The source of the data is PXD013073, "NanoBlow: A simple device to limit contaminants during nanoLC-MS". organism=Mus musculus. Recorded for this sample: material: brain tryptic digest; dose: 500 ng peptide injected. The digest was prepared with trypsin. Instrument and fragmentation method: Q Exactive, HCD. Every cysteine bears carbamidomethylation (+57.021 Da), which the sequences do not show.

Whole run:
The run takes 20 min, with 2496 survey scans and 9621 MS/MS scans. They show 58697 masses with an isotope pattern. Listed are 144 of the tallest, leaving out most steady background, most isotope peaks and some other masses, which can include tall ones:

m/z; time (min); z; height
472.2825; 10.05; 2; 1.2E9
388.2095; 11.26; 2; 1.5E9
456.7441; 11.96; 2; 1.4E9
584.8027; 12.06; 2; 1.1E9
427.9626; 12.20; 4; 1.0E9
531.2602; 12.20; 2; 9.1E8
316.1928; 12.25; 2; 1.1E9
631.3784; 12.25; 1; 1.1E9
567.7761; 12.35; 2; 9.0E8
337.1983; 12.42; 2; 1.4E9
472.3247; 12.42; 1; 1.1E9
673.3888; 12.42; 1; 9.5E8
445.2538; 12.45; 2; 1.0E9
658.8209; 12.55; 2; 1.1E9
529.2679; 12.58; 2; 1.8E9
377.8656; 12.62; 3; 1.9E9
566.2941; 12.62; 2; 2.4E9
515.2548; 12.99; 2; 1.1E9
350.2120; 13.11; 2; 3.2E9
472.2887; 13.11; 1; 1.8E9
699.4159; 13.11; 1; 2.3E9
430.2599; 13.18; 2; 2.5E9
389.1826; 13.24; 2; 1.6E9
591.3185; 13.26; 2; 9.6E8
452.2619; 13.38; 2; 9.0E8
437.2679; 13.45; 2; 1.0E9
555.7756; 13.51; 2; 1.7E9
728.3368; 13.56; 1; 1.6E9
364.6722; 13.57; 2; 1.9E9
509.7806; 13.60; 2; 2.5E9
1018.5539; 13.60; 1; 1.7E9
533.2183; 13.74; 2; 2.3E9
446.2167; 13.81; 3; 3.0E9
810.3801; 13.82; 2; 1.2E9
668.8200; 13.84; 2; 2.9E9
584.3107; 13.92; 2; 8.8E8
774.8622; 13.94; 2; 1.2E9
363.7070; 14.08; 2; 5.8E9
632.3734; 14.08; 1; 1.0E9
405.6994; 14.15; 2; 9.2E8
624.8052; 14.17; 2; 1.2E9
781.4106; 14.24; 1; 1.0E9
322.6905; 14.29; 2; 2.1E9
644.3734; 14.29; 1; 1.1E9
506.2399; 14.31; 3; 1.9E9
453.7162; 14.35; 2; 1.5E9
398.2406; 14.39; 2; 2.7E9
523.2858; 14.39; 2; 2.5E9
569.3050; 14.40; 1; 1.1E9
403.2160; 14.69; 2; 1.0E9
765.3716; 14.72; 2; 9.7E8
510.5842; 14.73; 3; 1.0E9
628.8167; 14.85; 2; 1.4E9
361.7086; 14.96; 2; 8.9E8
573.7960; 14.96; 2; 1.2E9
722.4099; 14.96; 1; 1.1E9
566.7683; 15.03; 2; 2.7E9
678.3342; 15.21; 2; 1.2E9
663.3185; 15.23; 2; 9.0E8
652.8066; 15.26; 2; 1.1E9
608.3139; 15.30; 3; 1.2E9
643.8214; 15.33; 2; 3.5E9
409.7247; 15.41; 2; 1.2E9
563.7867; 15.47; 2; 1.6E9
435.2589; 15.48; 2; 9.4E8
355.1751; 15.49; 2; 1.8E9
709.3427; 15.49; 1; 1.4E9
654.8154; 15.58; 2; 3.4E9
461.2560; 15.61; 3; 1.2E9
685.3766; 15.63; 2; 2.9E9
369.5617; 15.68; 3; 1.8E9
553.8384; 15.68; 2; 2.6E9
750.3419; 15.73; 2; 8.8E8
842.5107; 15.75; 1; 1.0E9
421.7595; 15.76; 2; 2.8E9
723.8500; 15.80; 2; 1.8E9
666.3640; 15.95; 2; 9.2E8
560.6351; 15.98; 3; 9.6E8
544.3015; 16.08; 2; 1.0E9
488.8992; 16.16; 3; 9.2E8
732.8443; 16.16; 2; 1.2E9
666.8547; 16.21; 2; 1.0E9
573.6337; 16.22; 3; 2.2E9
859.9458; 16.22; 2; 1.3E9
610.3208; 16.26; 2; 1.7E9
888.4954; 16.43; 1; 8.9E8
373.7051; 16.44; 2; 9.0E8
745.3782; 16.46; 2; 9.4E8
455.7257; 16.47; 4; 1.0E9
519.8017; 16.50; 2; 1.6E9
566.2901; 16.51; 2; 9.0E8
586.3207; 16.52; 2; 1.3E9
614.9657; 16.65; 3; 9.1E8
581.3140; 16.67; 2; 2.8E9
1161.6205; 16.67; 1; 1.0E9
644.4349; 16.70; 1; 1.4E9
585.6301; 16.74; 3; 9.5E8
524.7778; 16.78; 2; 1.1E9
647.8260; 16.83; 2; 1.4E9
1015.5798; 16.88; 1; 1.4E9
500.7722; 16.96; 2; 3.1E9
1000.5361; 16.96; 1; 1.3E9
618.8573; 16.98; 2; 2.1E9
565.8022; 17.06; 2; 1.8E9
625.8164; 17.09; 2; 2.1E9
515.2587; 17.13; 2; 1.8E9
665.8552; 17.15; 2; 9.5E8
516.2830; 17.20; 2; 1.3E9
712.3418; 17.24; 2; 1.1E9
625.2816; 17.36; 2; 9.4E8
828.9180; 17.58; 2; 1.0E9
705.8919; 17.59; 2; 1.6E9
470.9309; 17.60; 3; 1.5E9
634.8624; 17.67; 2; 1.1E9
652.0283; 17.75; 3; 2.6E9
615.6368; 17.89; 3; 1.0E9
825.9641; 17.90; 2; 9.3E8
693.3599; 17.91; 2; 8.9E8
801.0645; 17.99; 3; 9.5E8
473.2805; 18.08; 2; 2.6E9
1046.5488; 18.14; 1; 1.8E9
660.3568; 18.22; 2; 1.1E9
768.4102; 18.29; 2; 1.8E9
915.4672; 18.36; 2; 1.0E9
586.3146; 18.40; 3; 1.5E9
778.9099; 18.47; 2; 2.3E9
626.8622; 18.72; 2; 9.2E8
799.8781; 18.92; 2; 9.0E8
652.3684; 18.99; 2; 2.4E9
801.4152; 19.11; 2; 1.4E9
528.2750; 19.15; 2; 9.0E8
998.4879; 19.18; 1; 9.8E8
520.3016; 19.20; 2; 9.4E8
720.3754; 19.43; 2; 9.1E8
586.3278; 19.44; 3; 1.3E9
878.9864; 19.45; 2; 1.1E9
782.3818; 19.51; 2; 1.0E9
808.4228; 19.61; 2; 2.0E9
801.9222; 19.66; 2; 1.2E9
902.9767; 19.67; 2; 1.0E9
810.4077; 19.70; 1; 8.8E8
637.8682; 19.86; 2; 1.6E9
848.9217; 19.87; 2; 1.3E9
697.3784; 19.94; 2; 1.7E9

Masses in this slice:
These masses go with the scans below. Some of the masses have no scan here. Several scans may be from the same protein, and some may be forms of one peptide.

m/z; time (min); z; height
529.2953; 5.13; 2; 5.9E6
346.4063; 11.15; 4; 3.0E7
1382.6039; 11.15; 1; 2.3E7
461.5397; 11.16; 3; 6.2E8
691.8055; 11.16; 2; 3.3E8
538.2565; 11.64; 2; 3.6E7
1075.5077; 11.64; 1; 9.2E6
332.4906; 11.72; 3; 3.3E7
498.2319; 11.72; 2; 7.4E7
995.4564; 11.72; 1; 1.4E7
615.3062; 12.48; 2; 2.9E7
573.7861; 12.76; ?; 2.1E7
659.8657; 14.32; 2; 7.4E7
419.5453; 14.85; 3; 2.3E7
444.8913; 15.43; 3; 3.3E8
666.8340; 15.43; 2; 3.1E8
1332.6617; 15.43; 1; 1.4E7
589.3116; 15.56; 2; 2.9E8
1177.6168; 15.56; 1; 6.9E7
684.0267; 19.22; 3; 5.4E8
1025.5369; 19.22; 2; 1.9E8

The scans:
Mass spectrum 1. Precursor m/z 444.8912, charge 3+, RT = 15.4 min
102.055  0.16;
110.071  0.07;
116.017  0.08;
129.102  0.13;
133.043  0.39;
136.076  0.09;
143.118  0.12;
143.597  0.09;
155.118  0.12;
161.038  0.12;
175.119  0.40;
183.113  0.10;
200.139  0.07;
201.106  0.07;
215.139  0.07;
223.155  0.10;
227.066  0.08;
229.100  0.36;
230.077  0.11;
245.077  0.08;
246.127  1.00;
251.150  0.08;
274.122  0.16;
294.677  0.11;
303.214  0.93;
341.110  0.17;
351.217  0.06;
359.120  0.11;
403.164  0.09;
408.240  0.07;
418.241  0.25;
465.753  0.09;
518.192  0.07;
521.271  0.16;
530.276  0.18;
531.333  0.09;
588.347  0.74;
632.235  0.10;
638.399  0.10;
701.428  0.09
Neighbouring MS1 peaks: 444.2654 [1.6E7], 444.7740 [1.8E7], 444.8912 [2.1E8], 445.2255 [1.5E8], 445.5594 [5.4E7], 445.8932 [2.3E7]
Marked peaks: 102.055: E immonium | 133.043: a1 | 143.597: y2-NH3(2+) | 175.119: y1 | 227.066: internal ED-H2O | 230.077: internal DN | 245.077: internal ED | 246.127: a2 | 274.122: b2 | 294.677: y5(2+) | 303.214: y2 | 341.110: internal EDN-H2O | 351.217: y6(2+) | 359.120: internal EDN | 403.164: b3 | 408.240: y7(2+) | 418.241: y3 | 465.753: y8(2+) | 518.192: b4 | 521.271: y9-H2O(2+) | 530.276: y9(2+) | 588.347: y5 | 632.235: b5 | 701.428: y6
Best hit: CLEDNLGIDKR
Confidence: very high
Other candidates: -

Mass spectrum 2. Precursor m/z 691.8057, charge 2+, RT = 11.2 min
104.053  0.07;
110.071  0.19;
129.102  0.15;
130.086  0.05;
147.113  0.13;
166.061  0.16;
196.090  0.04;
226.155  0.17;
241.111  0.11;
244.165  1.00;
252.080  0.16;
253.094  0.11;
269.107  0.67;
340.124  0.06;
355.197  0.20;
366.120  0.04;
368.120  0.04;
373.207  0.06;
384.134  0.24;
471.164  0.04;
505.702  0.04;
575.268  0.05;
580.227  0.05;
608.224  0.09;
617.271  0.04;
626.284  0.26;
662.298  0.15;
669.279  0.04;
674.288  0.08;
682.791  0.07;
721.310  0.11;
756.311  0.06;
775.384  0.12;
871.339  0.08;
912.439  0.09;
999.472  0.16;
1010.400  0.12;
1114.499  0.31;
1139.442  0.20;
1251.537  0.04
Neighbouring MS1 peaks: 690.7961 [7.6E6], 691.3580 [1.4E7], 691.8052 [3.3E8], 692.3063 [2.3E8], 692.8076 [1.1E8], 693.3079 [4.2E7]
Marked peaks: 104.053: M immonium | 110.071: H immonium | 129.102: y1-H2O | 130.086: y1-NH3 | 147.113: y1 | 226.155: y2-H2O | 241.111: a2 | 244.165: y2 | 253.094: internal HD | 269.107: b2 | 340.124: internal HDS | 355.197: y3-H2O | 366.120: b3-H2O | 373.207: y3 | 384.134: b3 | 471.164: b4 | 505.702: b9(2+) | 575.268: y5 | 580.227: a5 | 608.224: b5 | 626.284: y11(2+) | 662.298: y6 | 682.791: precursor-H2O(2+) | 721.310: b6 | 775.384: y7 | 912.439: y8 | 999.472: y9 | 1010.400: b9 | 1114.499: y10 | 1139.442: b10
Best hit: MHDSHLSSDEPK
Confidence: very high
Other candidates: -

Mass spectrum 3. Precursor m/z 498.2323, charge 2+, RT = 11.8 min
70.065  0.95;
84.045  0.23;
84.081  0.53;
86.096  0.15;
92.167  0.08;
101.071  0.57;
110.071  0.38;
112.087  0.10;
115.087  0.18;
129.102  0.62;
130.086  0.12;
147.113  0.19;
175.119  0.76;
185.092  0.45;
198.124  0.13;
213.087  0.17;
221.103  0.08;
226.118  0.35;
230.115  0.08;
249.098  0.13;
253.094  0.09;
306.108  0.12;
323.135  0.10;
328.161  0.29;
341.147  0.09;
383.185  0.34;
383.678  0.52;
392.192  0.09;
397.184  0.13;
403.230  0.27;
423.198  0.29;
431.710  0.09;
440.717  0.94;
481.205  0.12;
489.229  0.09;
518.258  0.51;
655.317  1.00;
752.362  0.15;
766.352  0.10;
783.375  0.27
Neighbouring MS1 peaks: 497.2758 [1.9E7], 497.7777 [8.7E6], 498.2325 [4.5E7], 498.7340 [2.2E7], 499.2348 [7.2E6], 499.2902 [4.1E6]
Marked peaks: 70.065: P immonium | 84.045: Q-NH3 immonium | 86.096: L/I immonium | 101.071: Q immonium | 110.071: H immonium | 112.087: R-NH3 immonium | 175.119: y1 | 185.092: a2 | 198.124: internal PQ-CO | 213.087: b2 | 226.118: internal PQ | 253.094: internal HD | 323.135: b3-H2O | 328.161: y5(2+) | 341.147: b3 | 383.185: y6-H2O(2+) | 383.678: y6-NH3(2+) | 392.192: y6(2+) | 403.230: y3 | 431.710: y7-H2O(2+) | 440.717: y7(2+) | 481.205: internal HDLD | 489.229: precursor-H2O(2+) | 518.258: y4 | 655.317: y5 | 766.352: y6-NH3 | 783.375: y6
Best hit: DPQHDLDR
Confidence: very high
Other candidates: -

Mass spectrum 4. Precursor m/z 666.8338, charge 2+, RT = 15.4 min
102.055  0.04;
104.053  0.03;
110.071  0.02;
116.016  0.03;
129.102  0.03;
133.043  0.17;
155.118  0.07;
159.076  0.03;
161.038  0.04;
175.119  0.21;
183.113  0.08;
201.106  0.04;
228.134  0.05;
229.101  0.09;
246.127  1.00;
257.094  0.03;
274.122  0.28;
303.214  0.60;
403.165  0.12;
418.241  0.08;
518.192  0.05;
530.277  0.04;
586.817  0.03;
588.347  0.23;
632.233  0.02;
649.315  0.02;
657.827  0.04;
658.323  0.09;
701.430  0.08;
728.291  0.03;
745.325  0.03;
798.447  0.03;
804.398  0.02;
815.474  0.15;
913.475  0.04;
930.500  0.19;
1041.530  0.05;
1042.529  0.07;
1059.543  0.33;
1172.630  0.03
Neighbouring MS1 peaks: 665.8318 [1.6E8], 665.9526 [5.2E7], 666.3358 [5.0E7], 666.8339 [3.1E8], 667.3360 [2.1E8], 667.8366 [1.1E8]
Same neutral mass as scan 1, at another charge and at about the same time. The peaks in common include scan 1's b4, b5, y1, y2, y3, y5, y6 and y9(2+).
Marked peaks: 102.055: E immonium | 133.043: a1 | 175.119: y1 | 228.134: internal NL | 246.127: a2 | 274.122: b2 | 303.214: y2 | 403.165: b3 | 418.241: y3 | 518.192: b4 | 530.277: y9(2+) | 586.817: y10(2+) | 588.347: y5 | 632.233: b5 | 657.827: precursor-H2O(2+) | 658.323: precursor-NH3(2+) | 701.430: y6 | 728.291: b6-NH3 | 745.325: b6 | 798.447: y7-NH3 | 815.474: y7 | 913.475: y8-NH3 | 930.500: y8 | 1041.530: y9-H2O | 1059.543: y9 | 1172.630: y10
Best hit: CLEDNLGIDKR
Confidence: very high
Other candidates: -

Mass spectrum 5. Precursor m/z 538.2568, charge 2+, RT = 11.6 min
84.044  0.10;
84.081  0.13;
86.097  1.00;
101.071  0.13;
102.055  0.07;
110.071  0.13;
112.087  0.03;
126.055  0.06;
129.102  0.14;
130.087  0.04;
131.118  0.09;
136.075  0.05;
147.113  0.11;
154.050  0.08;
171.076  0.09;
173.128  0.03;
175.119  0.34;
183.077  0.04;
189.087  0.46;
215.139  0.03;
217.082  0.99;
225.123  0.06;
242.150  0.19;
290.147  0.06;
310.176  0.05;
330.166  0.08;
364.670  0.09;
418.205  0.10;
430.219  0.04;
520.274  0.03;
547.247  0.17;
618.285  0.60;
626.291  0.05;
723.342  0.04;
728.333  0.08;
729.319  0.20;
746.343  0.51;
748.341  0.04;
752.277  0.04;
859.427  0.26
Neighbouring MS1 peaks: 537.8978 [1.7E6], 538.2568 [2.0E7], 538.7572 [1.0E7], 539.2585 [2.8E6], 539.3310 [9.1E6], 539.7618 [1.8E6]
Marked peaks: 84.044: E-H2O immonium | 86.097: L/I immonium | 101.071: Q immonium | 102.055: E immonium | 112.087: R-NH3 immonium | 175.119: y1 | 189.087: a2 | 217.082: b2 | 242.150: internal IQ | 290.147: y2 | 330.166: b3 | 364.670: y6-H2O(2+) | 418.205: y3 | 430.219: y7(2+) | 547.247: y4 | 618.285: y5 | 728.333: y6-H2O | 729.319: y6-NH3 | 746.343: y6 | 859.427: y7
Best hit: SEIQAEQDR
Confidence: very high
Other candidates: -

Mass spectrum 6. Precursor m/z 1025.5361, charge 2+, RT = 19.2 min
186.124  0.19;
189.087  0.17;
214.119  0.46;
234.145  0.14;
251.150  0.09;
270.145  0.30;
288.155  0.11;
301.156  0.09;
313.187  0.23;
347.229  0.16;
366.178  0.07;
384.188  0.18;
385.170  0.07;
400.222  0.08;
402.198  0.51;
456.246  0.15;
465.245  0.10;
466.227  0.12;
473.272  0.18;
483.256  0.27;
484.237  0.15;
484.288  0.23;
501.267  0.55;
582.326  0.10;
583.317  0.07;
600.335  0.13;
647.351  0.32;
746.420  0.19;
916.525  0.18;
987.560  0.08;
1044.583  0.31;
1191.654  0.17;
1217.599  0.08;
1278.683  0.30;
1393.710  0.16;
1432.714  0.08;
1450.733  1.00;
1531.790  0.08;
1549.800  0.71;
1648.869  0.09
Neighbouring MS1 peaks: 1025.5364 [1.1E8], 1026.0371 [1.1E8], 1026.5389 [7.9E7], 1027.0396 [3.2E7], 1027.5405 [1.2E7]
Marked peaks: 186.124: internal VN-CO | 189.087: b2 | 214.119: internal VN | 234.145: y2 | 251.150: internal HL | 270.145: b3-H2O | 288.155: b3 | 313.187: internal VNV | 347.229: y3 | 384.188: b4-H2O | 385.170: b4-NH3 | 400.222: internal SVNV | 402.198: b4 | 473.272: a5 | 483.256: b5-H2O | 484.237: b5-NH3 | 484.288: y4 | 501.267: b5 | 582.326: b6-H2O | 600.335: b6 | 647.351: y5 | 746.420: y6 | 916.525: y8 | 987.560: y9 | 1044.583: y10 | 1191.654: y11 | 1278.683: y12 | 1393.710: y13 | 1432.714: y14-H2O | 1450.733: y14 | 1531.790: y15-H2O | 1549.800: y15 | 1648.869: y16
Best hit: TSVNVVGDSFGAGIVYHLSK
Confidence: very high
Other candidates: -

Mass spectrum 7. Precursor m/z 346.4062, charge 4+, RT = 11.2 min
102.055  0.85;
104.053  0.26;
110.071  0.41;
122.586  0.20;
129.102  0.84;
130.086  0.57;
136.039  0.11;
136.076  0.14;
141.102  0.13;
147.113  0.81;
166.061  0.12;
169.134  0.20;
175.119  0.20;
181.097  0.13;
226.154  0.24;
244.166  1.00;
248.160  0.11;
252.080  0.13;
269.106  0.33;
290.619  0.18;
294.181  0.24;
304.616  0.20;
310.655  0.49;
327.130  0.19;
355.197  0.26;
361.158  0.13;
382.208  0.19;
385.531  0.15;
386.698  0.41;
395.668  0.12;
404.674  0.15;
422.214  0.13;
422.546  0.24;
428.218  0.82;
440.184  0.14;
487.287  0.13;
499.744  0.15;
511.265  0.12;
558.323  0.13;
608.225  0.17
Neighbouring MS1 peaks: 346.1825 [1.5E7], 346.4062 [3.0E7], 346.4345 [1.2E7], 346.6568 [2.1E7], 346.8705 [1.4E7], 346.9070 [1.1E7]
The same neutral mass as scan 2, in a different charge state and at about the same time. Shared peaks include that scan's b2, b5, y1 and y2.
Marked peaks: 102.055: E immonium | 104.053: M immonium | 110.071: H immonium | 122.586: y2(2+) | 129.102: y1-H2O | 130.086: y1-NH3 | 147.113: y1 | 226.154: y2-H2O | 244.166: y2 | 269.106: b2 | 304.616: b5(2+) | 355.197: y3-H2O | 361.158: b6(2+) | 395.668: b7-H2O(2+) | 404.674: b7(2+) | 608.225: b5
Best hit: MHDSHLSSDEPK
Confidence: very high
Other candidates: -

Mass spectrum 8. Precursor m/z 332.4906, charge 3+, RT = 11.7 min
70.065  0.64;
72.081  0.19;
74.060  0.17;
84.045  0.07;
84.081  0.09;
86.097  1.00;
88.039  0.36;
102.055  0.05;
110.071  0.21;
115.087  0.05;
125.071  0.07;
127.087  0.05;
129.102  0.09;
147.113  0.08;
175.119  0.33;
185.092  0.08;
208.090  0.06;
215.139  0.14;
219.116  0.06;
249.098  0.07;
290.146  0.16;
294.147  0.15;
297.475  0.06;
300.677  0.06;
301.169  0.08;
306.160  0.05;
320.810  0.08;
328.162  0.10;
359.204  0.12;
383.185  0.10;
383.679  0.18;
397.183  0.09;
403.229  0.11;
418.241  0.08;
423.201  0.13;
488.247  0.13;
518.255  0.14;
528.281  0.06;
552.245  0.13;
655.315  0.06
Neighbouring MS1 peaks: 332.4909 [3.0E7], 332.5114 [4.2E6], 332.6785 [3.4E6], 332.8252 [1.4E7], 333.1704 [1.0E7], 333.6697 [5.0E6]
Same neutral mass as scan 3, in a different charge state and at about the same time. Recurring here: that scan's y1, y3, y4, y5 and y5(2+).
Marked peaks: 70.065: P immonium | 84.045: Q-NH3 immonium | 86.097: L/I immonium | 88.039: a1 | 110.071: H immonium | 175.119: y1 | 185.092: a2 | 290.146: y2 | 294.147: y7(3+) | 328.162: y5(2+) | 383.185: y6-H2O(2+) | 383.679: y6-NH3(2+) | 403.229: y3 | 518.255: y4 | 655.315: y5
Best hit: DPQHDLDR
Confidence: very high
Other candidates: -

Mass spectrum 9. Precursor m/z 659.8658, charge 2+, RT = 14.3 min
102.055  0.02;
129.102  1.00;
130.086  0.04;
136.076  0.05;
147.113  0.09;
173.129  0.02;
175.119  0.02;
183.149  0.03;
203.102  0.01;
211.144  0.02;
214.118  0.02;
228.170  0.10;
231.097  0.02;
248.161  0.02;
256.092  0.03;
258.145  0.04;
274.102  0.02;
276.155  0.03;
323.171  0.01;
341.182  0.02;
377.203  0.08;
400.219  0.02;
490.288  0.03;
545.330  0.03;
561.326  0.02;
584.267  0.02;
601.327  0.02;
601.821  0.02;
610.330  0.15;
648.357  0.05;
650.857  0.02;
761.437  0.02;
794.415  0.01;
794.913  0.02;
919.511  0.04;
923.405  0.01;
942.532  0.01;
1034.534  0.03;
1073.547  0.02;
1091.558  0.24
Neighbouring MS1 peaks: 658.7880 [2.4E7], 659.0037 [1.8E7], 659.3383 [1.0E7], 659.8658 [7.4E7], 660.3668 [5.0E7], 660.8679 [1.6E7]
Marked peaks: 102.055: E immonium | 129.102: y1-H2O | 130.086: y1-NH3 | 147.113: y1 | 203.102: internal TE-CO | 211.144: b2-NH3 | 228.170: b2 | 231.097: internal TE | 256.092: internal DGT-H2O | 258.145: y2-H2O | 274.102: internal DGT | 276.155: y2 | 377.203: y3 | 400.219: b4 | 490.288: y4 | 561.326: y5 | 601.327: y12-H2O(2+) | 601.821: y12-NH3(2+) | 610.330: y12(2+) | 648.357: y6 | 650.857: precursor-H2O(2+) | 761.437: y7 | 919.511: y9 | 942.532: b10 | 1034.534: y10 | 1073.547: y11-H2O | 1091.558: y11
Best hit: VKGDGTISAITEK
Confidence: very high
Other candidates: -

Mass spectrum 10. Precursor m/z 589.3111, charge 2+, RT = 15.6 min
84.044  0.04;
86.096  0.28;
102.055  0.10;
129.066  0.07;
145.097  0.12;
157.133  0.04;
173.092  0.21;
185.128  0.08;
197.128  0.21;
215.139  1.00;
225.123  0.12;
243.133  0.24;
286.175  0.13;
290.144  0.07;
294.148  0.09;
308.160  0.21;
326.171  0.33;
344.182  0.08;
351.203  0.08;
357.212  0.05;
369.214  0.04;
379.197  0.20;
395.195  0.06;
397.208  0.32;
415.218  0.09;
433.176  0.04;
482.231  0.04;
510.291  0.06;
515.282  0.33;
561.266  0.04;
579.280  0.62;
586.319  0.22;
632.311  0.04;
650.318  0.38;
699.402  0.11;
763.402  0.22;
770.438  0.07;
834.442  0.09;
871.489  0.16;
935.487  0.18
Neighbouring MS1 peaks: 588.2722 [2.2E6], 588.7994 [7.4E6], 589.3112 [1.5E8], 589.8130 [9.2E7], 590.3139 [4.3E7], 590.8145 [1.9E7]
Marked peaks: 84.044: E-H2O immonium | 86.096: L/I immonium | 102.055: a1 | 145.097: internal TA-CO | 157.133: internal AL-CO | 173.092: internal TA | 185.128: internal AL | 215.139: a2 | 225.123: b2-H2O | 243.133: b2 | 286.175: internal ITA | 290.144: y5(2+) | 294.148: y2 | 326.171: b3-H2O | 344.182: b3 | 357.212: internal TALA | 369.214: internal LAPS | 395.195: y3 | 397.208: b4-H2O | 415.218: b4 | 433.176: internal PSTM[+15.9949] | 482.231: y4 | 510.291: b5-H2O | 515.282: y5-CH4SO | 561.266: y5-H2O | 579.280: y5 | 586.319: y6-CH4SO | 632.311: y6-H2O | 650.318: y6 | 699.402: y7-CH4SO | 763.402: y7 | 770.438: y8-CH4SO | 834.442: y8 | 871.489: y9-CH4SO | 935.487: y9
Best hit: EITALAPSTM[+15.9949]K
Confidence: very high
Other candidates: -

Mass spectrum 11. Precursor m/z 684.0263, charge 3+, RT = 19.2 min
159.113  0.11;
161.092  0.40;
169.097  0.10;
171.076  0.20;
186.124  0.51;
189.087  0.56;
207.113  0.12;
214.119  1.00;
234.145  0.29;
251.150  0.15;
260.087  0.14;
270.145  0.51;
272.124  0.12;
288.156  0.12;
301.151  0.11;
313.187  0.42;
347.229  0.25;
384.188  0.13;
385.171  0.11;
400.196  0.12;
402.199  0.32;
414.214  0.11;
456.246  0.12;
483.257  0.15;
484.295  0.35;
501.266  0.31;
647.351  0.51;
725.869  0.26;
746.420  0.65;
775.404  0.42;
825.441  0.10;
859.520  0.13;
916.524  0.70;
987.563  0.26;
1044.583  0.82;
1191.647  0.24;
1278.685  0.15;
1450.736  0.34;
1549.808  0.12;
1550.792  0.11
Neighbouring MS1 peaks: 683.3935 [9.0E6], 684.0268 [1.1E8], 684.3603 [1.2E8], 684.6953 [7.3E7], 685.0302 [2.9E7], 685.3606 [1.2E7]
The same neutral mass as scan 6, in a different charge state and at about the same time. The peaks in common include that scan's y6, y8, y9, y10, y11, y12, y14 and y15.
Marked peaks: 161.092: a2 | 171.076: b2-H2O | 186.124: internal VN-CO | 189.087: b2 | 214.119: internal VN | 234.145: y2 | 251.150: internal HL | 260.087: internal GDS | 270.145: b3-H2O | 272.124: internal VGD | 288.156: b3 | 301.151: internal SVN | 313.187: internal VNV | 347.229: y3 | 384.188: b4-H2O | 385.171: b4-NH3 | 400.196: internal VYH | 402.199: b4 | 414.214: internal YHL | 483.257: b5-H2O | 501.266: b5 | 647.351: y5 | 725.869: y14(2+) | 746.420: y6 | 775.404: y15(2+) | 916.524: y8 | 987.563: y9 | 1044.583: y10 | 1191.647: y11 | 1278.685: y12 | 1450.736: y14 | 1549.808: y15
Best hit: TSVNVVGDSFGAGIVYHLSK
Confidence: very high
Other candidates: -

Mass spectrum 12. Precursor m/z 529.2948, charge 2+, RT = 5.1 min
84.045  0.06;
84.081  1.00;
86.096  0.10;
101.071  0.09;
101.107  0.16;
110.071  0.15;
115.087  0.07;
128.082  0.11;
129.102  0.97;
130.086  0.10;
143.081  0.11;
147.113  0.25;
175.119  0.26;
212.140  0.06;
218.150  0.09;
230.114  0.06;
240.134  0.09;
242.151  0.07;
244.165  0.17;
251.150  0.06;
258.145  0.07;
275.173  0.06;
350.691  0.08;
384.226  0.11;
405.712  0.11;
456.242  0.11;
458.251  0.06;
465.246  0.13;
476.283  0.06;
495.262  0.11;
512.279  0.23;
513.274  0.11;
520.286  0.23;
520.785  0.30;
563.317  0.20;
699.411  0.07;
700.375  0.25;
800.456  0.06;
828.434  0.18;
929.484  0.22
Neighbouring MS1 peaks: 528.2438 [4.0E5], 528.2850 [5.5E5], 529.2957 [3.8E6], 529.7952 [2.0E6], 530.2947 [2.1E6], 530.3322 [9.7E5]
Marked peaks: 84.045: Q-NH3 immonium | 84.081: K-NH3 immonium | 86.096: L/I immonium | 101.071: Q immonium | 101.107: a1 | 110.071: H immonium | 175.119: y1 | 212.140: b2-H2O | 350.691: y6(2+) | 405.712: y7-H2O(2+) | 456.242: y8-H2O(2+) | 465.246: y8(2+) | 476.283: y4 | 520.286: precursor-H2O(2+) | 520.785: precursor-NH3(2+) | 563.317: y5 | 700.375: y6 | 828.434: y7 | 929.484: y8
Best hit: KTQHSTLSR
Confidence: very high
Other candidates: -

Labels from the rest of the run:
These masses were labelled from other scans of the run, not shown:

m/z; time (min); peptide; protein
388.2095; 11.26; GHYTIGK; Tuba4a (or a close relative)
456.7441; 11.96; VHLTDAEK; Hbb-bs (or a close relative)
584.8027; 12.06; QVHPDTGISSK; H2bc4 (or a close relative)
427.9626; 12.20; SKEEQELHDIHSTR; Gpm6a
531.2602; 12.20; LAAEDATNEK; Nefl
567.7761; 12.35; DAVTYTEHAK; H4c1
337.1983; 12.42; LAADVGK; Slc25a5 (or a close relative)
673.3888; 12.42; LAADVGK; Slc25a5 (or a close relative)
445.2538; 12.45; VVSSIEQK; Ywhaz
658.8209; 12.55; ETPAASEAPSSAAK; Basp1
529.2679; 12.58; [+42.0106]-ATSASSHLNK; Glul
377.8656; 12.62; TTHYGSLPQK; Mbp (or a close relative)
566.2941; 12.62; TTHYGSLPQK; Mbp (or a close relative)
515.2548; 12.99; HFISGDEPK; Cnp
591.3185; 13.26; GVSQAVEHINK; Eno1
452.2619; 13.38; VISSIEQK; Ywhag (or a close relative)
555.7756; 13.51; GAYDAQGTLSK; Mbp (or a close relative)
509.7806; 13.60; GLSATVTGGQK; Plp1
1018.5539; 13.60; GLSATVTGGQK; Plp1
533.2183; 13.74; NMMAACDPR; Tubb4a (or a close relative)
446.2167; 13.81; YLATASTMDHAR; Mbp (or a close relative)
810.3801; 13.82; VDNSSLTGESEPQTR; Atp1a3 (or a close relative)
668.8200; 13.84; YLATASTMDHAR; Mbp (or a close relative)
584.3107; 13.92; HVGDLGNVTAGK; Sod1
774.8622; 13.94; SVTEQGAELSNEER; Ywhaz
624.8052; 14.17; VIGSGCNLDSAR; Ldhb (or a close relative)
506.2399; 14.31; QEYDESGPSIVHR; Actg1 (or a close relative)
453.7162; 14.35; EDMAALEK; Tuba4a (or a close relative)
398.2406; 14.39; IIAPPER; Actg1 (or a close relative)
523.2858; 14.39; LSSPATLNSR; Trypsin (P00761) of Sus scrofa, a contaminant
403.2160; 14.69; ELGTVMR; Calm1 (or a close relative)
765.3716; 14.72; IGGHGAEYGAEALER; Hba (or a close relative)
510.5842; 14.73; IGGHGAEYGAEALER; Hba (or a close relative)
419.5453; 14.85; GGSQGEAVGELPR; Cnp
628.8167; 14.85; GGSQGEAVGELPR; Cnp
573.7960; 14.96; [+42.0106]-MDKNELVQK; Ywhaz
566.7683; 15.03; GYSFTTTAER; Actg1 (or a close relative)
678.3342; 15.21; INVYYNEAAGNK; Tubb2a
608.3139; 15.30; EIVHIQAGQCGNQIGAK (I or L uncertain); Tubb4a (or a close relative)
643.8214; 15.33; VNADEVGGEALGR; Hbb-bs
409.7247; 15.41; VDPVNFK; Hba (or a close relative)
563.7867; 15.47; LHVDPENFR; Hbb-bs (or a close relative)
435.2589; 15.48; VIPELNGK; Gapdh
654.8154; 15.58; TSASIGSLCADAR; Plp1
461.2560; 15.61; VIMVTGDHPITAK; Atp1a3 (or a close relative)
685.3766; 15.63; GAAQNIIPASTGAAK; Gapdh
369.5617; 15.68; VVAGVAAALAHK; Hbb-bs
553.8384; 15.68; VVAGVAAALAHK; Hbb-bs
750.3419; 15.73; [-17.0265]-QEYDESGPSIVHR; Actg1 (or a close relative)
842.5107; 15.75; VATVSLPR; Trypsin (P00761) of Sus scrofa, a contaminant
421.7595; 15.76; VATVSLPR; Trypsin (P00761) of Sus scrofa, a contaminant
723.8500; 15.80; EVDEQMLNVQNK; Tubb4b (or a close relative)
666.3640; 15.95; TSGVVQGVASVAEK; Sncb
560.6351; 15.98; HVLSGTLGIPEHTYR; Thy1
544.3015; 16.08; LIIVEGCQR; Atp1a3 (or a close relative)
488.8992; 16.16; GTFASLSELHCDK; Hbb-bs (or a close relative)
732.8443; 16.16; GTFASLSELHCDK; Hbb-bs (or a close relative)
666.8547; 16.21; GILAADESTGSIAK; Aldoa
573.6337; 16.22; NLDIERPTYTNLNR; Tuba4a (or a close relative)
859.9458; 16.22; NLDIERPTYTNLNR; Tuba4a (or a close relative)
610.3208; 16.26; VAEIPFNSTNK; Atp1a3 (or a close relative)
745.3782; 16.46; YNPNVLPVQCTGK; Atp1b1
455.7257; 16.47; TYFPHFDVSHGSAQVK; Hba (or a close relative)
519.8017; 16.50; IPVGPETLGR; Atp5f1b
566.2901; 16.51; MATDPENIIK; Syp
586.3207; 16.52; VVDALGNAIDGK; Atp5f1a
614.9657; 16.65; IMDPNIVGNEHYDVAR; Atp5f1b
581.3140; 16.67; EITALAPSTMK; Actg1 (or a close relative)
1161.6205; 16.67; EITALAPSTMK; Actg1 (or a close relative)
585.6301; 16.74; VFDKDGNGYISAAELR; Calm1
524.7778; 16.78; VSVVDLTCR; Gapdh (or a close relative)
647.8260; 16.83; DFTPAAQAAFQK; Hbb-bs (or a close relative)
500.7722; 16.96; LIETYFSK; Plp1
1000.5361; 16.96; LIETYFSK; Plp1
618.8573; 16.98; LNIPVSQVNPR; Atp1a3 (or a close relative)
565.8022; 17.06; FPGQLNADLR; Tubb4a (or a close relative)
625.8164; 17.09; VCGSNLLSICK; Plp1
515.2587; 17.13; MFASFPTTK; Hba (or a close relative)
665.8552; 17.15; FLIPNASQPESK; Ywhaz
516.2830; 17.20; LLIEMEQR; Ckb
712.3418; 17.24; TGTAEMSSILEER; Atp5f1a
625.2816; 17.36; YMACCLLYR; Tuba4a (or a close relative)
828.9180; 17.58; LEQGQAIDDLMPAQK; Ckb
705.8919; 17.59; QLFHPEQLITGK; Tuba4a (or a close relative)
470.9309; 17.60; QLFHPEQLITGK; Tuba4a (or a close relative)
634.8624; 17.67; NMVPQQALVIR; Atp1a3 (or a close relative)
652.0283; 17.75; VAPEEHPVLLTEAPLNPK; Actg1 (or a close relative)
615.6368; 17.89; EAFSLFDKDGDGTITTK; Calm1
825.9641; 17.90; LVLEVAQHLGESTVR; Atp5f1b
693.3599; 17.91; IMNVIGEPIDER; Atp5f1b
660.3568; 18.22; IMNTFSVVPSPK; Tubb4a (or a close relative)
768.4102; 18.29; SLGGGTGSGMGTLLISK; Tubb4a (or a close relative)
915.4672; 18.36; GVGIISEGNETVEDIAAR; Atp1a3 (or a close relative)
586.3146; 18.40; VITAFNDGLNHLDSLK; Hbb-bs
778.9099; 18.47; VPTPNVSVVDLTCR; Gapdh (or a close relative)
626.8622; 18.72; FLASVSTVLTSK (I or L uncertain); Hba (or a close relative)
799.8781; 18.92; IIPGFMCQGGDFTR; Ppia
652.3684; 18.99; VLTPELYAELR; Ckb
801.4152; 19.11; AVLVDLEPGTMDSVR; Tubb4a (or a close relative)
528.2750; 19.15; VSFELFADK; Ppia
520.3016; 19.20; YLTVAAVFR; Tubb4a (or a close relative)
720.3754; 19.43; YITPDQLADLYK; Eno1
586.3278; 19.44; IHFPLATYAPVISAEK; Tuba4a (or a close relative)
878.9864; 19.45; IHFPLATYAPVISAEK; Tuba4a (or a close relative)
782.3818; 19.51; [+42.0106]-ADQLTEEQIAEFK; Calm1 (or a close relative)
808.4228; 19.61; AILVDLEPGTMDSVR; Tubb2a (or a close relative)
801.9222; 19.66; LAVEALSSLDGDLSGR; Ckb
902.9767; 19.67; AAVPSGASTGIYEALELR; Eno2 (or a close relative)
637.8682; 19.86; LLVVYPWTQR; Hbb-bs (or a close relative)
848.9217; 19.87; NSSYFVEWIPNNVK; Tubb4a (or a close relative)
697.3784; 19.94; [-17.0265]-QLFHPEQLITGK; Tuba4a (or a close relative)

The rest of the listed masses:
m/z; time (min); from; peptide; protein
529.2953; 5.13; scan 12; KTQHSTLSR; Stx1b (or a close relative)
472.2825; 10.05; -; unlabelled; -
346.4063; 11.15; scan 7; MHDSHLSSDEPK; Slc1a2
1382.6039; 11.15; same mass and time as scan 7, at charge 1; MHDSHLSSDEPK; Slc1a2
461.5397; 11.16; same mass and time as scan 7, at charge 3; MHDSHLSSDEPK; Slc1a2
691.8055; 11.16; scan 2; MHDSHLSSDEPK; Slc1a2
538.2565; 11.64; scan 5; SEIQAEQDR; Immt
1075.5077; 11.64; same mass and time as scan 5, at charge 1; SEIQAEQDR; Immt
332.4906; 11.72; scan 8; DPQHDLDR; Uqcrfs1
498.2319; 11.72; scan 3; DPQHDLDR; Uqcrfs1
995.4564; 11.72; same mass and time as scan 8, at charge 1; DPQHDLDR; Uqcrfs1
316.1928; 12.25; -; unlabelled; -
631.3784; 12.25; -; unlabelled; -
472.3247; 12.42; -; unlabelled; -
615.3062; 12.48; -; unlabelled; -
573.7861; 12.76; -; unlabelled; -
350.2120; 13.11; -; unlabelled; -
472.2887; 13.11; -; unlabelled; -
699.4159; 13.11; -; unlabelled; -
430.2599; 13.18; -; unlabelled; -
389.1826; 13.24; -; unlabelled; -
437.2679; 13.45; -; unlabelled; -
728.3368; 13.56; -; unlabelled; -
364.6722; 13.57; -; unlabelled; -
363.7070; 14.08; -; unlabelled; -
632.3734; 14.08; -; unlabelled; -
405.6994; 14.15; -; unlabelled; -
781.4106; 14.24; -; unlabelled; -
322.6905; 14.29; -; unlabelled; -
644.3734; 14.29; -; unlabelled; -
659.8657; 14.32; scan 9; VKGDGTISAITEK; Slc6a11
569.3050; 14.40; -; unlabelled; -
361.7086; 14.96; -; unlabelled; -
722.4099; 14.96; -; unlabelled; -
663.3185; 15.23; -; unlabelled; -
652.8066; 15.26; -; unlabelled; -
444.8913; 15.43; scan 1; CLEDNLGIDKR; Slc1a2
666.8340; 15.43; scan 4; CLEDNLGIDKR; Slc1a2
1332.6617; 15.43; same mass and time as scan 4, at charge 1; CLEDNLGIDKR; Slc1a2
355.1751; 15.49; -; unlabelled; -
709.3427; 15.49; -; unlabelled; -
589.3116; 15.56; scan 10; EITALAPSTM[+15.9949]K; Actg1 (or a close relative)
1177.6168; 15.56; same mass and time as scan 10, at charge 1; EITALAPSTM[+15.9949]K; Actg1 (or a close relative)
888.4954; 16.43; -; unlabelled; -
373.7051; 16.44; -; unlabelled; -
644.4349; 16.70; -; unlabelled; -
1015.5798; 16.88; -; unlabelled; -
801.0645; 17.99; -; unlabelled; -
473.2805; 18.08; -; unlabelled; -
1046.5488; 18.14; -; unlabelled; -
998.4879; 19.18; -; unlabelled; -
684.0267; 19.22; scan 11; TSVNVVGDSFGAGIVYHLSK; Slc1a2
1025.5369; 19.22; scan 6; TSVNVVGDSFGAGIVYHLSK; Slc1a2
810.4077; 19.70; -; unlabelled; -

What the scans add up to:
- Scans 1, 2, 4, 6, 7 and 11: 3 peptides of Excitatory amino acid transporter 2 (Slc1a2, P43006). These scans cover residues 18-29, 373-383 and 478-497 of its 572 residues.